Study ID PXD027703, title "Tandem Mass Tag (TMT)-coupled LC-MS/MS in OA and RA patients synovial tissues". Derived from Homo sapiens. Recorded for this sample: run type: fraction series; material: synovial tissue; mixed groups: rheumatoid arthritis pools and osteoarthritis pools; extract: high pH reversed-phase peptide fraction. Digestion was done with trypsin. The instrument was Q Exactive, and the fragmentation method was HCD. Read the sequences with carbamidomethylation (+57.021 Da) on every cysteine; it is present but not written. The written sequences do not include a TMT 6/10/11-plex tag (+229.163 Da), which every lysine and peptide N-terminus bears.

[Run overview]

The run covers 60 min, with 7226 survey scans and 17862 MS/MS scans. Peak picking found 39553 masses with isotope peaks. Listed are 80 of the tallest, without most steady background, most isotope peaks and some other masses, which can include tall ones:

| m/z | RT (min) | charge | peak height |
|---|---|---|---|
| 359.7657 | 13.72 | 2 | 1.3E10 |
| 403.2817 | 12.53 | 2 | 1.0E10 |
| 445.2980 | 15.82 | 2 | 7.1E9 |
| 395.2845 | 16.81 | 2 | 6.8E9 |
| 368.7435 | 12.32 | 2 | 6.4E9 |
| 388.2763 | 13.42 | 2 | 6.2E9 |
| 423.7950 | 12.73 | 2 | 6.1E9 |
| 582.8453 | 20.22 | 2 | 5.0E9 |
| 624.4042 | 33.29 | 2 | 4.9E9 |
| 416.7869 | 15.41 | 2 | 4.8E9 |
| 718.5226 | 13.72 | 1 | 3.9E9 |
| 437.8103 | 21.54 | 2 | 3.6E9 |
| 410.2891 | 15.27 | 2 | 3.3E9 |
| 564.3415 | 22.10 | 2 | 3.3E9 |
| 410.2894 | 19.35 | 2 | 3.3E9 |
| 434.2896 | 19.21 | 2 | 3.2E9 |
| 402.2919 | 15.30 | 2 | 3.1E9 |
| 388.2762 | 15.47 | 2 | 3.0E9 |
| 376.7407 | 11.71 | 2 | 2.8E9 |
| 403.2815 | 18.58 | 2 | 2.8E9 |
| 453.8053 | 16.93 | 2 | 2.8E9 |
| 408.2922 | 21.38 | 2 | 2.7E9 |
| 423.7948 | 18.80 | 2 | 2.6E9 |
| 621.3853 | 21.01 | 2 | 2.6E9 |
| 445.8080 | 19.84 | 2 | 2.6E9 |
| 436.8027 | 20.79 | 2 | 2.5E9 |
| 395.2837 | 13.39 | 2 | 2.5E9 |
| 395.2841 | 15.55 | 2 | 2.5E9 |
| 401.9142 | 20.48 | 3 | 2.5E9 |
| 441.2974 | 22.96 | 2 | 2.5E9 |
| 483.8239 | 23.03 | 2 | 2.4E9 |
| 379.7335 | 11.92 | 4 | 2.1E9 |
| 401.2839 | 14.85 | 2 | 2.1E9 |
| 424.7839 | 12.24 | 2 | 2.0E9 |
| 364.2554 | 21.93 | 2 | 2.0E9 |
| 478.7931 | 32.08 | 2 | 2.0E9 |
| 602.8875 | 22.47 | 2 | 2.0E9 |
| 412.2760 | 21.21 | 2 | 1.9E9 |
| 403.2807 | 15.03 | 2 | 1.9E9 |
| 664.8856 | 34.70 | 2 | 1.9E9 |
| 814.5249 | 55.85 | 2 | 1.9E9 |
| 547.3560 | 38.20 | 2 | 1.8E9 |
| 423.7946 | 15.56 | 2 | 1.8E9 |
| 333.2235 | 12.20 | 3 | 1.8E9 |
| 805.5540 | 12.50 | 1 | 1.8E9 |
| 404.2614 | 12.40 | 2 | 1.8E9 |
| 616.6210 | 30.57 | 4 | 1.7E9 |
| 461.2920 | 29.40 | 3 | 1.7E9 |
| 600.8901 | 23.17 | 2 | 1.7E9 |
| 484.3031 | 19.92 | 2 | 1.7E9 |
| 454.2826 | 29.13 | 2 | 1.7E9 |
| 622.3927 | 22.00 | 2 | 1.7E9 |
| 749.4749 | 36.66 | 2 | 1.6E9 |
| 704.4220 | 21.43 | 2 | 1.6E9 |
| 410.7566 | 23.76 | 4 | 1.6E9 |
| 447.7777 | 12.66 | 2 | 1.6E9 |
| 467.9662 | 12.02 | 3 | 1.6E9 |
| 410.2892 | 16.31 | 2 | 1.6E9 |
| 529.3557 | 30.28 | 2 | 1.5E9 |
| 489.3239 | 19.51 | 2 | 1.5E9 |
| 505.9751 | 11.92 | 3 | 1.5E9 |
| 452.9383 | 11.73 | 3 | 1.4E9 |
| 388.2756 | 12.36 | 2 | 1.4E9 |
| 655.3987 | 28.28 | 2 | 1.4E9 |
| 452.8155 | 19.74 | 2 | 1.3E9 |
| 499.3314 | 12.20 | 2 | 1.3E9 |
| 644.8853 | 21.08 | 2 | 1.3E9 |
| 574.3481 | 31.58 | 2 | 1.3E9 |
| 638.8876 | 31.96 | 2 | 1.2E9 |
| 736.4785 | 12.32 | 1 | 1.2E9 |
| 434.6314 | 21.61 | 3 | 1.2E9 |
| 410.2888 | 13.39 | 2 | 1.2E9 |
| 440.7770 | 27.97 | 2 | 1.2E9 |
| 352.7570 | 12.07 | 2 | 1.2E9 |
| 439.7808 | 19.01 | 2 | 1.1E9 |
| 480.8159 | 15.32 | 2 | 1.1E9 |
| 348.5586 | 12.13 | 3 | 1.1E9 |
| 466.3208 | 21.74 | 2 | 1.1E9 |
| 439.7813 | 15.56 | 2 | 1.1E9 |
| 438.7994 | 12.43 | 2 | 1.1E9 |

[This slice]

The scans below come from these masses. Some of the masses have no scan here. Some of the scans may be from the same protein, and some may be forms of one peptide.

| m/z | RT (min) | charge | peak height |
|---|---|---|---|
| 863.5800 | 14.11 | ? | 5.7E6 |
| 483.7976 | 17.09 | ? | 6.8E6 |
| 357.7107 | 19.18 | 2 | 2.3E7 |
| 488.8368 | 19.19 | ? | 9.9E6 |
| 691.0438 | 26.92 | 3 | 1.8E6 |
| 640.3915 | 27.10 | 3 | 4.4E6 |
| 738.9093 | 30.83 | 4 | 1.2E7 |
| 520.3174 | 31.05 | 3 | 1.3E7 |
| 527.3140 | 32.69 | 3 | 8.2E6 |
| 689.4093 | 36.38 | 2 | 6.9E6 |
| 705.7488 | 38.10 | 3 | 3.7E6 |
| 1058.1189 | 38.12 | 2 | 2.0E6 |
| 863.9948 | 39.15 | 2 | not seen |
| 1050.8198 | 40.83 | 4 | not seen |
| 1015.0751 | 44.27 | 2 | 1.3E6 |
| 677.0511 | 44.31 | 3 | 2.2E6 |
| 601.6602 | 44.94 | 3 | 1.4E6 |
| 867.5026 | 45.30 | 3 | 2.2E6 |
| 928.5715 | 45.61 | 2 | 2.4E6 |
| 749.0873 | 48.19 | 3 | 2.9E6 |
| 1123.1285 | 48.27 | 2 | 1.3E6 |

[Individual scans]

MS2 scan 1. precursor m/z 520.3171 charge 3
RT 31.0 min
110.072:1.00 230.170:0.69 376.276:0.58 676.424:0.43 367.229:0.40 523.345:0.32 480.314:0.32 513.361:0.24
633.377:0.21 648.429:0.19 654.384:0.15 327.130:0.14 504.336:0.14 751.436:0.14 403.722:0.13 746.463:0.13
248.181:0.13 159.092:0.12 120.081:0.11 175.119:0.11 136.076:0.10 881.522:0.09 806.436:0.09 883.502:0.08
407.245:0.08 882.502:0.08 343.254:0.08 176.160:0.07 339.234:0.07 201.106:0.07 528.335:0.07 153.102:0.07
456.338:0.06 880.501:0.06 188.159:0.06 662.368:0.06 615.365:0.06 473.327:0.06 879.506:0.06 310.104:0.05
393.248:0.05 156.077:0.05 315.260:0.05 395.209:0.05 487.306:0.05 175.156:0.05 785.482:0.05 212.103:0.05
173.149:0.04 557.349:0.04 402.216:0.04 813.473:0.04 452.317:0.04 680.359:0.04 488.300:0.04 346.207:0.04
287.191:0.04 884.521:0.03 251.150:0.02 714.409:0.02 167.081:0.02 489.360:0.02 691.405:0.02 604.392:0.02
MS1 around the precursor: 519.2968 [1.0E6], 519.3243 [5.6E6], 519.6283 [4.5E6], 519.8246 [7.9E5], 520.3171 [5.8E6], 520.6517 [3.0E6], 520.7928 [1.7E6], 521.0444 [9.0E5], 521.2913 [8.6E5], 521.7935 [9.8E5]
Peak annotations:
y1+: 376.276
y2+: 504.336
y3+: 633.377
y4+: 746.463
b1+: 343.254
b2+: 456.338
b3+: 513.361
b4+: 676.424
b5++: 407.245
y2-NH3+: 487.306
y3-H2O+: 615.365
a1+: 315.260
a4+: 648.429
HL internal: 251.150
immonium H: 110.072
immonium Y: 136.076
cleaved tag: 230.170
Likeliest peptide: IIGYHLEQK 0.99
Probably mixed in: HLPNDPMFK, 3+, precursor 519.63. Ions: b2+ 480.314, y2+ 523.345, y3+ 654.384, b4+ 691.405, y4+ 751.436, b5+ 806.436

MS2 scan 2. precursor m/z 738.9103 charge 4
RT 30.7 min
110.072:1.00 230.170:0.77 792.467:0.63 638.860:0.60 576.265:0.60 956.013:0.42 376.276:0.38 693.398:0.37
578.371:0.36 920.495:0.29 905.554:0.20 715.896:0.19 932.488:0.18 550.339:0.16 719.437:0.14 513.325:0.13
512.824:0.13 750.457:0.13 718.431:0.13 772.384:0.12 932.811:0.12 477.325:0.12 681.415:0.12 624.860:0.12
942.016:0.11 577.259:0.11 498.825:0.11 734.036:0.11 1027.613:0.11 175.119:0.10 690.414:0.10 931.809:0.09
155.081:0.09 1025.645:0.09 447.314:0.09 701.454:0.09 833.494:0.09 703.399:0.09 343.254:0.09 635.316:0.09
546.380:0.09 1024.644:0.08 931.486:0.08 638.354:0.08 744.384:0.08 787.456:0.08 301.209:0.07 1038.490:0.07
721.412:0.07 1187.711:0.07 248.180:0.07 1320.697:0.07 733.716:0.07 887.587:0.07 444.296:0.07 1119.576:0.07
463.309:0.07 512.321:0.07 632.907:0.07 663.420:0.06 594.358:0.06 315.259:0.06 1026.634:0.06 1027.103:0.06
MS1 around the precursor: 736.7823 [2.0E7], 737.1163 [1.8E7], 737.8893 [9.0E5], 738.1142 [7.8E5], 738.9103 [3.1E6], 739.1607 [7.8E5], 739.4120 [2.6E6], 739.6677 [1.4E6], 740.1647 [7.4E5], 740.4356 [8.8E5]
Peak annotations:
y1+: 376.276
y2+: 477.325
y3+: 578.371
y4+: 693.398
y5+: 792.467
y6+: 905.554
b1+: 301.209
b3+: 576.265
b5+: 772.384
b7++: 638.860
b9++: 715.896
b13++: 920.495
b14++: 956.013
PG internal: 155.081
PVFK internal: 701.454
immonium H: 110.072
cleaved tag: 230.170
Likeliest peptide: ACDPVFKPGPPTNAHIVDTTK 0.99

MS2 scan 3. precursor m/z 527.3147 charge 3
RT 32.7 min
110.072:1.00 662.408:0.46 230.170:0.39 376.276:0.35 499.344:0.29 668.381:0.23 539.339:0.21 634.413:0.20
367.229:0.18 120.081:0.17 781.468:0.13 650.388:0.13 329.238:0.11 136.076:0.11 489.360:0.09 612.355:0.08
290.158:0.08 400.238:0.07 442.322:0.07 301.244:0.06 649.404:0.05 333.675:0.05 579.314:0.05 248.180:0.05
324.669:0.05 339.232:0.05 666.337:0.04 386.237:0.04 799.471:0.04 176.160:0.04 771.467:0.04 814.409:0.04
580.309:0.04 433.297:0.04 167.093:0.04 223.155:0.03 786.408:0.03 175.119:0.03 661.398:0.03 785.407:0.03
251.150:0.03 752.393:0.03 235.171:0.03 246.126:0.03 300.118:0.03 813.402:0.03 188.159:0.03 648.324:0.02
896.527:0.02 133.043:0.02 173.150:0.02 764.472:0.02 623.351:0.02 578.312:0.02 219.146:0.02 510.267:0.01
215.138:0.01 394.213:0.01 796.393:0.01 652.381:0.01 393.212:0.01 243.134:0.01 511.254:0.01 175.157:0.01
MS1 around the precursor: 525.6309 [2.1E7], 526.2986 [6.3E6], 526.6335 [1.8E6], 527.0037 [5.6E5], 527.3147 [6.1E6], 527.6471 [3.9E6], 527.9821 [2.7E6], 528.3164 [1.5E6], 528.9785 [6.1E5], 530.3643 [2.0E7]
Peak annotations:
y1+: 376.276
y2+: 539.339
y3+: 668.381
y4+: 781.468
b1+: 329.238
b2+: 442.322
b3+: 499.344
b4+: 662.408
b5+: 799.471
b5++: 400.238
a1+: 301.244
a4+: 634.413
a5+: 771.467
LE-CO internal: 215.138
HL-CO internal: 223.155
LE internal: 243.134
HL internal: 251.150
immonium H: 110.072
immonium Y: 136.076
cleaved tag: 230.170
Likeliest peptide: VIGYHLEYK 0.99

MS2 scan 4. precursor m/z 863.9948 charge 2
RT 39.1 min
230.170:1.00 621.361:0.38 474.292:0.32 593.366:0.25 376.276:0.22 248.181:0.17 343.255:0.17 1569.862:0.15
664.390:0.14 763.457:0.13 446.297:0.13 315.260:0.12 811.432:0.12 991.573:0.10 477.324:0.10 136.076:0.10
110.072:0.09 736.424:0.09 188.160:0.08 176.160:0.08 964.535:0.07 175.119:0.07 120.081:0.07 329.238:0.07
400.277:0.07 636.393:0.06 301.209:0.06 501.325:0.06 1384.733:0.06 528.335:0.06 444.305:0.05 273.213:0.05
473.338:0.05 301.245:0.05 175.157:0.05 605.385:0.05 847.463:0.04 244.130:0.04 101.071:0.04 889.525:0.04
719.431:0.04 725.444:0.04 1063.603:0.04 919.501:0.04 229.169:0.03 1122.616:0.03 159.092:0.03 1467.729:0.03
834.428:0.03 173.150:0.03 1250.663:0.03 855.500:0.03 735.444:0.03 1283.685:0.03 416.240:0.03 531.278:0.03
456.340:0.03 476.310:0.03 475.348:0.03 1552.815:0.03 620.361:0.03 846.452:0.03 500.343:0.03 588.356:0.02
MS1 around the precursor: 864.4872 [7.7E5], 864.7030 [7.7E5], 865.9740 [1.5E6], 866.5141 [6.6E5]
Peak annotations:
y1+: 376.276
y2+: 477.324
y3+: 605.385
y4+: 736.424
y6+: 964.535
y7+: 1063.603
y9+: 1283.685
y10+: 1384.733
b1+: 343.255
b2+: 444.305
b3+: 501.325
b4+: 664.390
b5+: 763.457
b7+: 991.573
b8+: 1122.616
b9+: 1250.663
y3-NH3+: 588.356
y5-H2O+: 847.463
a1+: 315.260
a4+: 636.393
immonium Q: 101.071
immonium Y: 136.076
cleaved tag: 230.170
Likeliest peptide: ITGYVVEMQTK 0.99

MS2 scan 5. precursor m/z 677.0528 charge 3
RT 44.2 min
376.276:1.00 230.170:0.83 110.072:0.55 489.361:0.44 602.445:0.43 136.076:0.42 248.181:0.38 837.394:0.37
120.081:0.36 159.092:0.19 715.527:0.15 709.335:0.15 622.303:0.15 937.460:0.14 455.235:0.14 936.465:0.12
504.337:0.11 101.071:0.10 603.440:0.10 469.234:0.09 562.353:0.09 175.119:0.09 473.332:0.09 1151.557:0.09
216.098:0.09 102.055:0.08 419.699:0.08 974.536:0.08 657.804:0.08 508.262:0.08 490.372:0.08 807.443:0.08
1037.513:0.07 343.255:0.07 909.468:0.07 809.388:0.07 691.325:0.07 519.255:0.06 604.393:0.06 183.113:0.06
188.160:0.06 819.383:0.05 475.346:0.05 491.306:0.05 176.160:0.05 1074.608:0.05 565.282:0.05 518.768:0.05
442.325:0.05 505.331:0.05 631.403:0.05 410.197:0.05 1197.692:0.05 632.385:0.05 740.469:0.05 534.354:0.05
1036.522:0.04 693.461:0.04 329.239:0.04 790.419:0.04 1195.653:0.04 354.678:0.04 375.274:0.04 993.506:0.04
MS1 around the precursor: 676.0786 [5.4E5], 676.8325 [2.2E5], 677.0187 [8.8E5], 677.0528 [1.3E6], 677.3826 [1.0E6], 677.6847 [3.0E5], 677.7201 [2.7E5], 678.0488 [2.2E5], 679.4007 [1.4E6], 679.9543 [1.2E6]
Peak annotations:
y1+: 376.276
y2+: 489.361
y3+: 602.445
y4+: 715.527
b2+: 508.262
b3+: 565.282
b4+: 622.303
b5+: 709.335
b6+: 837.394
b7+: 936.465
b8+: 1037.513
b9+: 1151.557
b5-H2O+: 691.325
b6-H2O+: 819.383
SQ internal: 216.098
immonium Q: 101.071
immonium Y: 136.076
cleaved tag: 230.170
Likeliest peptide: YDGGSQVTNYILLK 0.99

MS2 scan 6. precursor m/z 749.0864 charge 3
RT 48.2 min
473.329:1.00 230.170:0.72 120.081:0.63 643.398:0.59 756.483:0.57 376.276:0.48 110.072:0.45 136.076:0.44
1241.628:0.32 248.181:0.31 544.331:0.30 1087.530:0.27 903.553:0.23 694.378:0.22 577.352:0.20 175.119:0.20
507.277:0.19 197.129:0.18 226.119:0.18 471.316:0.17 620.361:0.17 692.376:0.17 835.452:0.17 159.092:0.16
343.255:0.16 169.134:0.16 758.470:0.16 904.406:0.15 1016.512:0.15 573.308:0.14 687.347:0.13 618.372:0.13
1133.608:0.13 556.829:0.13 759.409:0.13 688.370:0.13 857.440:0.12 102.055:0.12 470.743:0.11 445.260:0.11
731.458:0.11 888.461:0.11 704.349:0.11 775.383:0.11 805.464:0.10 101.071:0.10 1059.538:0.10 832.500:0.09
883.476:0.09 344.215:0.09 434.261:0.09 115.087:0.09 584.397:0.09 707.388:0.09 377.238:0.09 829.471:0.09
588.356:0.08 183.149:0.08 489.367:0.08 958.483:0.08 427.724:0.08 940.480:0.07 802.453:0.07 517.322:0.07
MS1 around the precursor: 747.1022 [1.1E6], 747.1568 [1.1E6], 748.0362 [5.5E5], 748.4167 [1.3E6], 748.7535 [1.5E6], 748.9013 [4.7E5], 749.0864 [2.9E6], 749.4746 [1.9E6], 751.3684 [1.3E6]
Peak annotations:
y1+: 376.276
y4+: 577.352
y5+: 692.376
y6+: 805.464
y9++: 556.829
y11++: 707.388
b3+: 517.322
b4+: 618.372
b5+: 731.458
b6+: 832.500
b8+: 1133.608
immonium W: 159.092
cleaved tag: 230.170
Likeliest peptide: TSVTLTWDPPLLDGGSK 0.90

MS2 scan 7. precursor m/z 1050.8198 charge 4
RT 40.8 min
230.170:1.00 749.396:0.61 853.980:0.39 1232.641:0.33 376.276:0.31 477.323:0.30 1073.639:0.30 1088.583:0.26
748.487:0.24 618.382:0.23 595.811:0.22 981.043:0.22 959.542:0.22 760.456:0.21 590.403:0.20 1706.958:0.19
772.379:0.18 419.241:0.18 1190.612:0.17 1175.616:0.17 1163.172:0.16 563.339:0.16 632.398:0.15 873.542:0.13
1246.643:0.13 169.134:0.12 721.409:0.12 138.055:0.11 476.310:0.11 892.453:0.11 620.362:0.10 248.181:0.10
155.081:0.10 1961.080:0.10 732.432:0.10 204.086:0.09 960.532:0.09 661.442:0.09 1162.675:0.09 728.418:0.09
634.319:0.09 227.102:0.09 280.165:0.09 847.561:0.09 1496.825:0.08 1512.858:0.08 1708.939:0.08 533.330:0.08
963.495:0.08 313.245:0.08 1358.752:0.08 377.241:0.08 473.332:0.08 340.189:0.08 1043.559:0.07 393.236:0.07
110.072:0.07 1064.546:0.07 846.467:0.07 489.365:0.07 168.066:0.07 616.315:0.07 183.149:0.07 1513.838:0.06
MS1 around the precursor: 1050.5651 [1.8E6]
Peak annotations:
y1+: 376.276
y2+: 477.323
y3+: 590.403
y4+: 661.442
y5+: 748.487
y6+: 847.561
y8+: 1073.639
y11+: 1358.752
y12++: 728.418
y13+: 1512.858
y15+: 1706.958
y15++: 853.980
y18++: 1162.675
b1+: 393.236
b3+: 563.339
b4+: 620.362
b5+: 749.396
b6+: 846.467
b7+: 959.542
b8+: 1088.583
b9+: 1175.616
b10+: 1232.641
b19++: 1246.643
a5+: 721.409
GP internal: 155.081
EP internal: 227.102
EPL internal: 340.189
PYK internal: 618.382
cleaved tag: 230.170
y18++ M+1: 1163.172
Likeliest peptide: YGIGEPLESGPVTACNPYKPPGPPSTPEVSAITK isolated at M+2 0.98

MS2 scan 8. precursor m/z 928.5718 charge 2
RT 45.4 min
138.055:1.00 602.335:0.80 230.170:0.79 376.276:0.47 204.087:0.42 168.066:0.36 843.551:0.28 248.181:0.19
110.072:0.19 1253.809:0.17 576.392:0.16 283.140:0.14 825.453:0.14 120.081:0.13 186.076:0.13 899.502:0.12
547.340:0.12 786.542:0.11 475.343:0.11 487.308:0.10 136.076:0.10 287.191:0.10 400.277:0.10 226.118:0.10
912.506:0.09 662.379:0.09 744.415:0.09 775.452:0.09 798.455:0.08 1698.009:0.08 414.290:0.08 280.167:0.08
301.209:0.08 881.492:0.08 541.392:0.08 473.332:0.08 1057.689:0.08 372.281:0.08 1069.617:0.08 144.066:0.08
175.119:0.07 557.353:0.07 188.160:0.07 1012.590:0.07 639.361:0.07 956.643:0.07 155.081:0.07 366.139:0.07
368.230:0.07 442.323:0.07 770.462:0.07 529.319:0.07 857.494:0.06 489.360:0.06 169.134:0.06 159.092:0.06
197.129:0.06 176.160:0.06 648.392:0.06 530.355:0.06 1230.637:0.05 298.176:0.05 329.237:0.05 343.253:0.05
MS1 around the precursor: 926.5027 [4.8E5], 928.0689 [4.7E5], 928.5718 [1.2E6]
Peak annotations:
y1+: 376.276
y2+: 475.343
y3+: 576.392
y6+: 843.551
y7+: 956.643
y8+: 1057.689
y10+: 1253.809
b1+: 287.191
b2+: 400.277
b3+: 487.308
b4+: 602.335
b6+: 798.455
b7+: 899.502
b8+: 1012.590
b9+: 1069.617
b7-H2O+: 881.492
a2+: 372.281
a6+: 770.462
PVT-H2O internal: 280.167
PVT internal: 298.176
cleaved tag: 230.170
Likeliest peptide: GLSDPVTIGPITVK isolated at M+1 0.99

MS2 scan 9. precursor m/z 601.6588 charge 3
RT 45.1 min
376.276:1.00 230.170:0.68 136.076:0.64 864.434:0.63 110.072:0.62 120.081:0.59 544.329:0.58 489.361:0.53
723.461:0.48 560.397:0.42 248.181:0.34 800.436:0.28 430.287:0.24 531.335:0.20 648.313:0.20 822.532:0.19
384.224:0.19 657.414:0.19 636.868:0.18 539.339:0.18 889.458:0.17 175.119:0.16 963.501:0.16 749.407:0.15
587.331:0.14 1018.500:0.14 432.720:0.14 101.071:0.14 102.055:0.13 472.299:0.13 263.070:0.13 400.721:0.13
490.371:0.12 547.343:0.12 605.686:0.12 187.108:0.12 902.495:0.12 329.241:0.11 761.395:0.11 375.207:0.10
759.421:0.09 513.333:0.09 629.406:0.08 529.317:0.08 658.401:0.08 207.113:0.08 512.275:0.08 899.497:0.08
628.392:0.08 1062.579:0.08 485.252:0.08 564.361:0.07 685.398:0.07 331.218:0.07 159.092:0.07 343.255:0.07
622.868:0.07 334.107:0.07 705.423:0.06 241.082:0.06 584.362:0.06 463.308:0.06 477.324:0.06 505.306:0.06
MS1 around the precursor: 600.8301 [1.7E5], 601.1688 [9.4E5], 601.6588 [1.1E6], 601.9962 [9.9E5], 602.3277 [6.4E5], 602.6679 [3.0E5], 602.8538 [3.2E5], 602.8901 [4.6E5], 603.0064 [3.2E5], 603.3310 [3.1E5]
Peak annotations:
y1+: 175.119
y3+: 485.252
y4+: 648.313
y5+: 761.395
y7+: 889.458
y8+: 1018.500
b1+: 329.241
b2+: 430.287
b3+: 544.329
b4+: 657.414
immonium Q: 101.071
immonium E: 102.055
immonium F: 120.081
immonium Y: 136.076
cleaved tag: 230.170
Likeliest peptide: VTNLQEGAIYYFR 0.99

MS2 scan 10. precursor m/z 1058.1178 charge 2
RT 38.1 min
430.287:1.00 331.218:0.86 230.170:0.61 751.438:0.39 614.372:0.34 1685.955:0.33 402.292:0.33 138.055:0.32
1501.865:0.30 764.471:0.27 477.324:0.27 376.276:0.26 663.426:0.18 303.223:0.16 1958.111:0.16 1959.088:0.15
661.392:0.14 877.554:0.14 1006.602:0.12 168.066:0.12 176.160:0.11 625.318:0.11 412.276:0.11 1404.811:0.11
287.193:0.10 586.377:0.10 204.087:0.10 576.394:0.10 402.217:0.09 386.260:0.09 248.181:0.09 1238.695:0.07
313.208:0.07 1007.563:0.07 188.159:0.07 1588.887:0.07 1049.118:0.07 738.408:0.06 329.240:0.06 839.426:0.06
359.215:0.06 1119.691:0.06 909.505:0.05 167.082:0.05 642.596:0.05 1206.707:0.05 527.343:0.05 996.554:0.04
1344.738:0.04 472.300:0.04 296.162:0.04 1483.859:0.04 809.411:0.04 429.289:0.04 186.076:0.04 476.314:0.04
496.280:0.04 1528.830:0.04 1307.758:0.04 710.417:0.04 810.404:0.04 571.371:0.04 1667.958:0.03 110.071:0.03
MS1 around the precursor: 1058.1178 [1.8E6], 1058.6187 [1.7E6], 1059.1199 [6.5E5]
Peak annotations:
y1+: 376.276
y2+: 477.324
y3+: 576.394
y4+: 663.426
y5+: 764.471
y6+: 877.554
y7+: 1006.602
y8+: 1119.691
y9+: 1206.707
y10+: 1307.758
y11+: 1404.811
y12+: 1501.865
y12++: 751.438
y13+: 1588.887
y14+: 1685.955
b1+: 331.218
b2+: 430.287
b3+: 527.343
b4+: 614.372
b8+: 996.554
b10+: 1238.695
y12-H2O+: 1483.859
y14-H2O+: 1667.958
b2-H2O+: 412.276
a1+: 303.223
a2+: 402.292
a4+: 586.377
precursor-H2O++: 1049.118
PPT internal: 296.162
PPTSL internal: 496.280
PPTSLE internal: 625.318
cleaved tag: 230.170
Likeliest peptide: TVPSPPTSLEITSVTK 0.99

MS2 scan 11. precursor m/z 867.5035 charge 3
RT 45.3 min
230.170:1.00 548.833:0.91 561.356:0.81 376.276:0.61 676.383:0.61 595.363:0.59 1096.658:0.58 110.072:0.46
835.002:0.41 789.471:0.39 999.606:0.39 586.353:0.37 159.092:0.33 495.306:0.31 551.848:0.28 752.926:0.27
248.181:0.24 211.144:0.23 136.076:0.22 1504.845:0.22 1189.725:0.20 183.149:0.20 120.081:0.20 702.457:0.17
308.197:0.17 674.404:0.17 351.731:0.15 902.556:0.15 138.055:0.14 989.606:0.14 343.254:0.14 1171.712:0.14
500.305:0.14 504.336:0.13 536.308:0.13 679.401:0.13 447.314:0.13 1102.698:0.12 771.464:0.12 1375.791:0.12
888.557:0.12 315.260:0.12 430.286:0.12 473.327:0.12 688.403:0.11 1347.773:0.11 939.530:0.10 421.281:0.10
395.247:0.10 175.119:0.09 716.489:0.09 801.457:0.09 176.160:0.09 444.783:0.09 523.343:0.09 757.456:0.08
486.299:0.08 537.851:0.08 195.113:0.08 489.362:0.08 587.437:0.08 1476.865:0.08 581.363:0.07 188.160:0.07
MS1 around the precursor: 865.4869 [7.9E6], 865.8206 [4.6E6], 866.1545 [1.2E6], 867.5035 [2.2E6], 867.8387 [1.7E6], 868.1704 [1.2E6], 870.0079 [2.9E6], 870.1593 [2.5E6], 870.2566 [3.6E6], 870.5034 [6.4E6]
Peak annotations:
y1+: 376.276
y2+: 447.314
y3+: 504.336
y4+: 561.356
y5+: 676.383
y6+: 789.471
y7+: 902.556
y8+: 999.606
y8++: 500.305
y9+: 1096.658
y9++: 548.833
b2+: 702.457
b2++: 351.731
b3++: 395.247
b4+: 888.557
b4++: 444.783
b5+: 989.606
b5++: 495.306
b6+: 1102.698
b6++: 551.848
b7+: 1189.725
b7++: 595.363
b8+: 1375.791
b8++: 688.403
b9+: 1504.845
b9++: 752.926
b10++: 801.457
y2-NH3+: 430.286
b5-H2O++: 486.299
b7-H2O+: 1171.712
b8-H2O++: 679.401
PL-CO internal: 183.149
PP internal: 195.113
PL internal: 211.144
PPL internal: 308.197
PPLI internal: 421.281
PPLID internal: 536.308
immonium W: 159.092
cleaved tag: 230.170
Likeliest peptide: KDSVTLSWEPPLIDGGAK 0.99

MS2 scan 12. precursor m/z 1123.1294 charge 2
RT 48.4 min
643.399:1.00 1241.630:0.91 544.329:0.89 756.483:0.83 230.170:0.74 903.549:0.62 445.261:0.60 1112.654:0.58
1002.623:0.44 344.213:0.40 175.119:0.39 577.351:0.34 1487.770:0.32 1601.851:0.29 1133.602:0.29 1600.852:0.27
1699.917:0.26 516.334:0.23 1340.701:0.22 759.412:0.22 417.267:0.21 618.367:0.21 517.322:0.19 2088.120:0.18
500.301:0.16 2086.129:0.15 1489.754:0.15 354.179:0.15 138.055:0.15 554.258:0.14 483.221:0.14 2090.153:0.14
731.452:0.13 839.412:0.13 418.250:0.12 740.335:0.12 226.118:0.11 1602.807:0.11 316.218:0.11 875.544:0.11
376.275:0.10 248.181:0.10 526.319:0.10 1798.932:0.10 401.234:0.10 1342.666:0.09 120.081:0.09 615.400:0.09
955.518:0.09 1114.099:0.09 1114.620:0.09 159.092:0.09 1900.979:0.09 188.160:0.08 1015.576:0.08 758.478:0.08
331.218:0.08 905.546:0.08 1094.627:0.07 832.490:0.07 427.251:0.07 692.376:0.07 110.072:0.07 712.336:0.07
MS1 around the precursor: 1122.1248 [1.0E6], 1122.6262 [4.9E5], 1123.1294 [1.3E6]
The same neutral mass as scan 6, at another charge and at about the same time. Recurring here: scan 6's b3+, b4+, b5+, b6+, b8+, y1+, y4+ and y5+.
Peak annotations:
y1+: 376.275
y4+: 577.351
y5+: 692.376
y9+: 1112.654
b1+: 331.218
b2+: 418.250
b3+: 517.322
b4+: 618.367
b5+: 731.452
b6+: 832.490
b8+: 1133.602
precursor-NH3++: 1114.620
immonium W: 159.092
cleaved tag: 230.170
Likeliest peptide: TSVTLTWDPPLLDGGSK 0.99
Probably mixed in: NTVVLFVPQQEAWVVER, 2+, precursor 1122.12. Ions: y1+ 175.119, b2+ 445.261, b3+ 544.329, b4+ 643.399, b5+ 756.483, y6+ 759.412, b6+ 903.549, b7+ 1002.623, y10+ 1241.630, y11+ 1340.701, y12+ 1487.770, y13+ 1600.852, y14+ 1699.917

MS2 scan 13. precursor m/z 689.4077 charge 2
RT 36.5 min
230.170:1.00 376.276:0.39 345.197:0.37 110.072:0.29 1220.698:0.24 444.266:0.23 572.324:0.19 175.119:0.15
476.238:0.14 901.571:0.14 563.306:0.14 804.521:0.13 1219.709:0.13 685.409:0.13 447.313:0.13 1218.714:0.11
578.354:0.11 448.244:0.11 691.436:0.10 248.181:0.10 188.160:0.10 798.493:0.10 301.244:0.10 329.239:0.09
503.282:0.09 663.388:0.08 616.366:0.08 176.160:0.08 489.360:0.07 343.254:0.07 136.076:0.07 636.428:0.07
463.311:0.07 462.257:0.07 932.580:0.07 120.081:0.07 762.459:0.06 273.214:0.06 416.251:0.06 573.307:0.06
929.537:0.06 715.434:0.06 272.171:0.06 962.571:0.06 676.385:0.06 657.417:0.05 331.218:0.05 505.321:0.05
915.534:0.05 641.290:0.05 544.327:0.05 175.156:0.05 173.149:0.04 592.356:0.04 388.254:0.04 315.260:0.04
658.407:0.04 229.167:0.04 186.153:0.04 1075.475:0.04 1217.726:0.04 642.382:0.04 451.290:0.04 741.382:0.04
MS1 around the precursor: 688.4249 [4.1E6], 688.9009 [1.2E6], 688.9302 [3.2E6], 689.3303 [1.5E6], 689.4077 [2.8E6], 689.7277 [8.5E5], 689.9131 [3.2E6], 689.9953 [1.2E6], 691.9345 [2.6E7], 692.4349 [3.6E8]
Peak annotations:
y1+: 376.276
y2+: 463.311
y3+: 592.356
y4+: 663.388
y5+: 762.459
y7+: 962.571
b1+: 416.251
b2+: 503.282
b3+: 616.366
b4+: 715.434
a1+: 388.254
cleaved tag: 230.170
Likeliest peptide: WSIVAESK 0.90

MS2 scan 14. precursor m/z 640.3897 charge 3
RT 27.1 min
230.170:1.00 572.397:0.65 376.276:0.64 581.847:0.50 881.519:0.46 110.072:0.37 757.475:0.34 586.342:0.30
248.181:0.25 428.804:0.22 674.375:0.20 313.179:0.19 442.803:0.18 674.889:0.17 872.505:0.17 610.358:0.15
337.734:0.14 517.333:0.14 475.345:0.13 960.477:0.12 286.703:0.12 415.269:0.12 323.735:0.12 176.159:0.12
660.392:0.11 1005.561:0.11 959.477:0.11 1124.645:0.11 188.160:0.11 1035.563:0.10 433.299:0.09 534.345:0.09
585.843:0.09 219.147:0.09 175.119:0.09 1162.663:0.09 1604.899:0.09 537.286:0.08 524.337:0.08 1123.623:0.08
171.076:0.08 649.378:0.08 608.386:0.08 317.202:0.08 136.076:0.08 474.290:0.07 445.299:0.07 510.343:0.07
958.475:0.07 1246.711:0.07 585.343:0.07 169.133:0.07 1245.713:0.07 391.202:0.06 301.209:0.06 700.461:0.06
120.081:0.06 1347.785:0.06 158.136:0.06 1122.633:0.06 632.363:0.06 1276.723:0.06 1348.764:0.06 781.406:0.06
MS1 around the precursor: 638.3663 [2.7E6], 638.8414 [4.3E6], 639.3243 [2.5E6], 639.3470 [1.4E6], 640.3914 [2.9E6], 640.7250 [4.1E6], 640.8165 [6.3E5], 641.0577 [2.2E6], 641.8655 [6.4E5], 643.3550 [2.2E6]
Peak annotations:
y1+: 376.276
y2+: 475.345
y3+: 572.397
y3++: 286.703
y5+: 700.461
y6+: 757.475
y7+: 872.505
y8+: 1035.563
y10+: 1245.713
b1+: 317.202
b2++: 337.734
b4++: 442.803
b5++: 524.337
b6++: 581.847
b7++: 610.358
b8+: 1276.723
b9+: 1347.785
immonium Y: 136.076
cleaved tag: 230.170
y10+ M+1: 1246.711
Likeliest peptide: SKPIYDGGAPVK 0.99

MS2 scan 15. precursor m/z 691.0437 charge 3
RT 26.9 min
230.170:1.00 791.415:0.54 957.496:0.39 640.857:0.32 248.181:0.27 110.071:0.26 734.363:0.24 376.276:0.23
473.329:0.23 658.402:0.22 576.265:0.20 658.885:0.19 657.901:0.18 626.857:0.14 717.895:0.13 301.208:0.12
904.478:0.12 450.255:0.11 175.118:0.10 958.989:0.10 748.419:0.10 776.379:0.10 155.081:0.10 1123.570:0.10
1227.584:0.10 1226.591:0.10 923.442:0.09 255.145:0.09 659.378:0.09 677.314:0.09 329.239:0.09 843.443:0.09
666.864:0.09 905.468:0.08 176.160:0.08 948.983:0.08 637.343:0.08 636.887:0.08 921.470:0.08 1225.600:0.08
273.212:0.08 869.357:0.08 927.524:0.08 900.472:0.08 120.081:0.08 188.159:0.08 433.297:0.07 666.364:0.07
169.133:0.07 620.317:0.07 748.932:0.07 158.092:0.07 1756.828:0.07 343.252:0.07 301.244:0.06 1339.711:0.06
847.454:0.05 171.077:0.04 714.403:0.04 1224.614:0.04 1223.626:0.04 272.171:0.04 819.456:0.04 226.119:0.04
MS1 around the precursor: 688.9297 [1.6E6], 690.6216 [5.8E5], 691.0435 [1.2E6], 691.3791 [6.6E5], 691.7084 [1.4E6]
Peak annotations:
y1+: 175.118
y2+: 272.171
y6+: 637.343
y8+: 791.415
b1+: 301.208
b3+: 576.265
b4+: 677.314
b5+: 776.379
b6+: 923.442
b7++: 640.857
b9++: 717.895
b12++: 843.443
b13++: 900.472
y1-NH3+: 158.092
y2-NH3+: 255.145
y6-NH3+: 620.317
a1+: 273.212
immonium F: 120.081
cleaved tag: 230.170
Likeliest peptide: ACDTVFKPGPPGNPR 0.99

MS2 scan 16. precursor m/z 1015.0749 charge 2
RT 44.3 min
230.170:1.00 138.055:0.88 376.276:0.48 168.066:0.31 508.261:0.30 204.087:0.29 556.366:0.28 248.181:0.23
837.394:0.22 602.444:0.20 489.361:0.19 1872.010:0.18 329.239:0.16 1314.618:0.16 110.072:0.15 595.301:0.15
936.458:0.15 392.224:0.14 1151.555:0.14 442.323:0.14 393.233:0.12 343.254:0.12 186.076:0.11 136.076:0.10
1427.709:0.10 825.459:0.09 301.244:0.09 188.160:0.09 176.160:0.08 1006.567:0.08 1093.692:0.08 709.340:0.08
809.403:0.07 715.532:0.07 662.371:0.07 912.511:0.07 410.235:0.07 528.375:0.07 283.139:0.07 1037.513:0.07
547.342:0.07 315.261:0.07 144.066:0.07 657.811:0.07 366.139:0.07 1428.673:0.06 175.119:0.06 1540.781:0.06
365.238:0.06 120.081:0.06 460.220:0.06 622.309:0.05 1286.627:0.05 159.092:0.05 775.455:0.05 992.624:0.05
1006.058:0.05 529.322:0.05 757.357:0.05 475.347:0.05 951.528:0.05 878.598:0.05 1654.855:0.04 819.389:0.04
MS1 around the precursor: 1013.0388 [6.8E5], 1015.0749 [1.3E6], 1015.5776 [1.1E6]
The same neutral mass as scan 5, in a different charge state and at about the same time. Shared peaks include scan 5's b6+, b7+, b8+, b9+, y1+, y2+, y3+ and y4+.
Peak annotations:
y1+: 376.276
y2+: 489.361
y3+: 602.444
y4+: 715.532
y5+: 878.598
y6+: 992.624
y7+: 1093.692
y7++: 547.342
b1+: 393.233
b2+: 508.261
b4+: 622.309
b5+: 709.340
b6+: 837.394
b7+: 936.458
b8+: 1037.513
b9+: 1151.555
b10+: 1314.618
b11+: 1427.709
b12+: 1540.781
b6-H2O+: 819.389
a1+: 365.238
a6+: 809.403
a10+: 1286.627
precursor-H2O++: 1006.058
precursor-NH3++: 1006.567
immonium Y: 136.076
cleaved tag: 230.170
Likeliest peptide: YDGGSQVTNYILLK 0.99

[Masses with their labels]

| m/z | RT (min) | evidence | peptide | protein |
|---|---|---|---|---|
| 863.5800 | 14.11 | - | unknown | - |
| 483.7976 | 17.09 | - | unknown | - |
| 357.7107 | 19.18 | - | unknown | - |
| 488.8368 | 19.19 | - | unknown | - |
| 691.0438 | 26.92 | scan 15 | ACDTVFKPGPPGNPR | TTN |
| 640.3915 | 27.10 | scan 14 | SKPIYDGGAPVK | TTN |
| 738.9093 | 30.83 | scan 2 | ACDPVFKPGPPTNAHIVDTTK | TTN |
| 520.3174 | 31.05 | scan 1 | IIGYHLEQK | TTN |
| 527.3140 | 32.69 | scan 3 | VIGYHLEYK | TTN |
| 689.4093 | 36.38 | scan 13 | WSIVAESK | TTN |
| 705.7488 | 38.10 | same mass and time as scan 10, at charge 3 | TVPSPPTSLEITSVTK | TTN |
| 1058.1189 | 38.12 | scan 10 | TVPSPPTSLEITSVTK | TTN |
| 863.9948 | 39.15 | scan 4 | ITGYVVEMQTK | TTN |
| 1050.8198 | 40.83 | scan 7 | YGIGEPLESGPVTACNPYKPPGPPSTPEVSAITK isolated at M+2 | TTN |
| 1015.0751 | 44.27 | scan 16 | YDGGSQVTNYILLK | TTN |
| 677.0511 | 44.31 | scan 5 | YDGGSQVTNYILLK | TTN |
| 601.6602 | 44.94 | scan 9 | VTNLQEGAIYYFR | TTN |
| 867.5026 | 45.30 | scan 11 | KDSVTLSWEPPLIDGGAK | TTN |
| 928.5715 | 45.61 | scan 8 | GLSDPVTIGPITVK isolated at M+1 | TTN |
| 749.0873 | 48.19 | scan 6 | TSVTLTWDPPLLDGGSK | TTN |
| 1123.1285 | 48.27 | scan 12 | TSVTLTWDPPLLDGGSK | TTN |

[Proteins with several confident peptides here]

- Scans 1, 2, 3, 4, 5, 6, 7, 8, 9, 10, 11, 12, 13, 14, 15 and 16: 14 peptides of Titin (TTN, Q8WZ42). These scans cover residues 22676-22690, 22893-22909, 24840-24860, 25186-25193, 25463-25471, 25809-25842, 25951-25962, 26139-26156, 26254-26264, 26545-26553, 26908-26923, 27265-27277, 27523-27536 and 28469-28482 of its 34350 residues.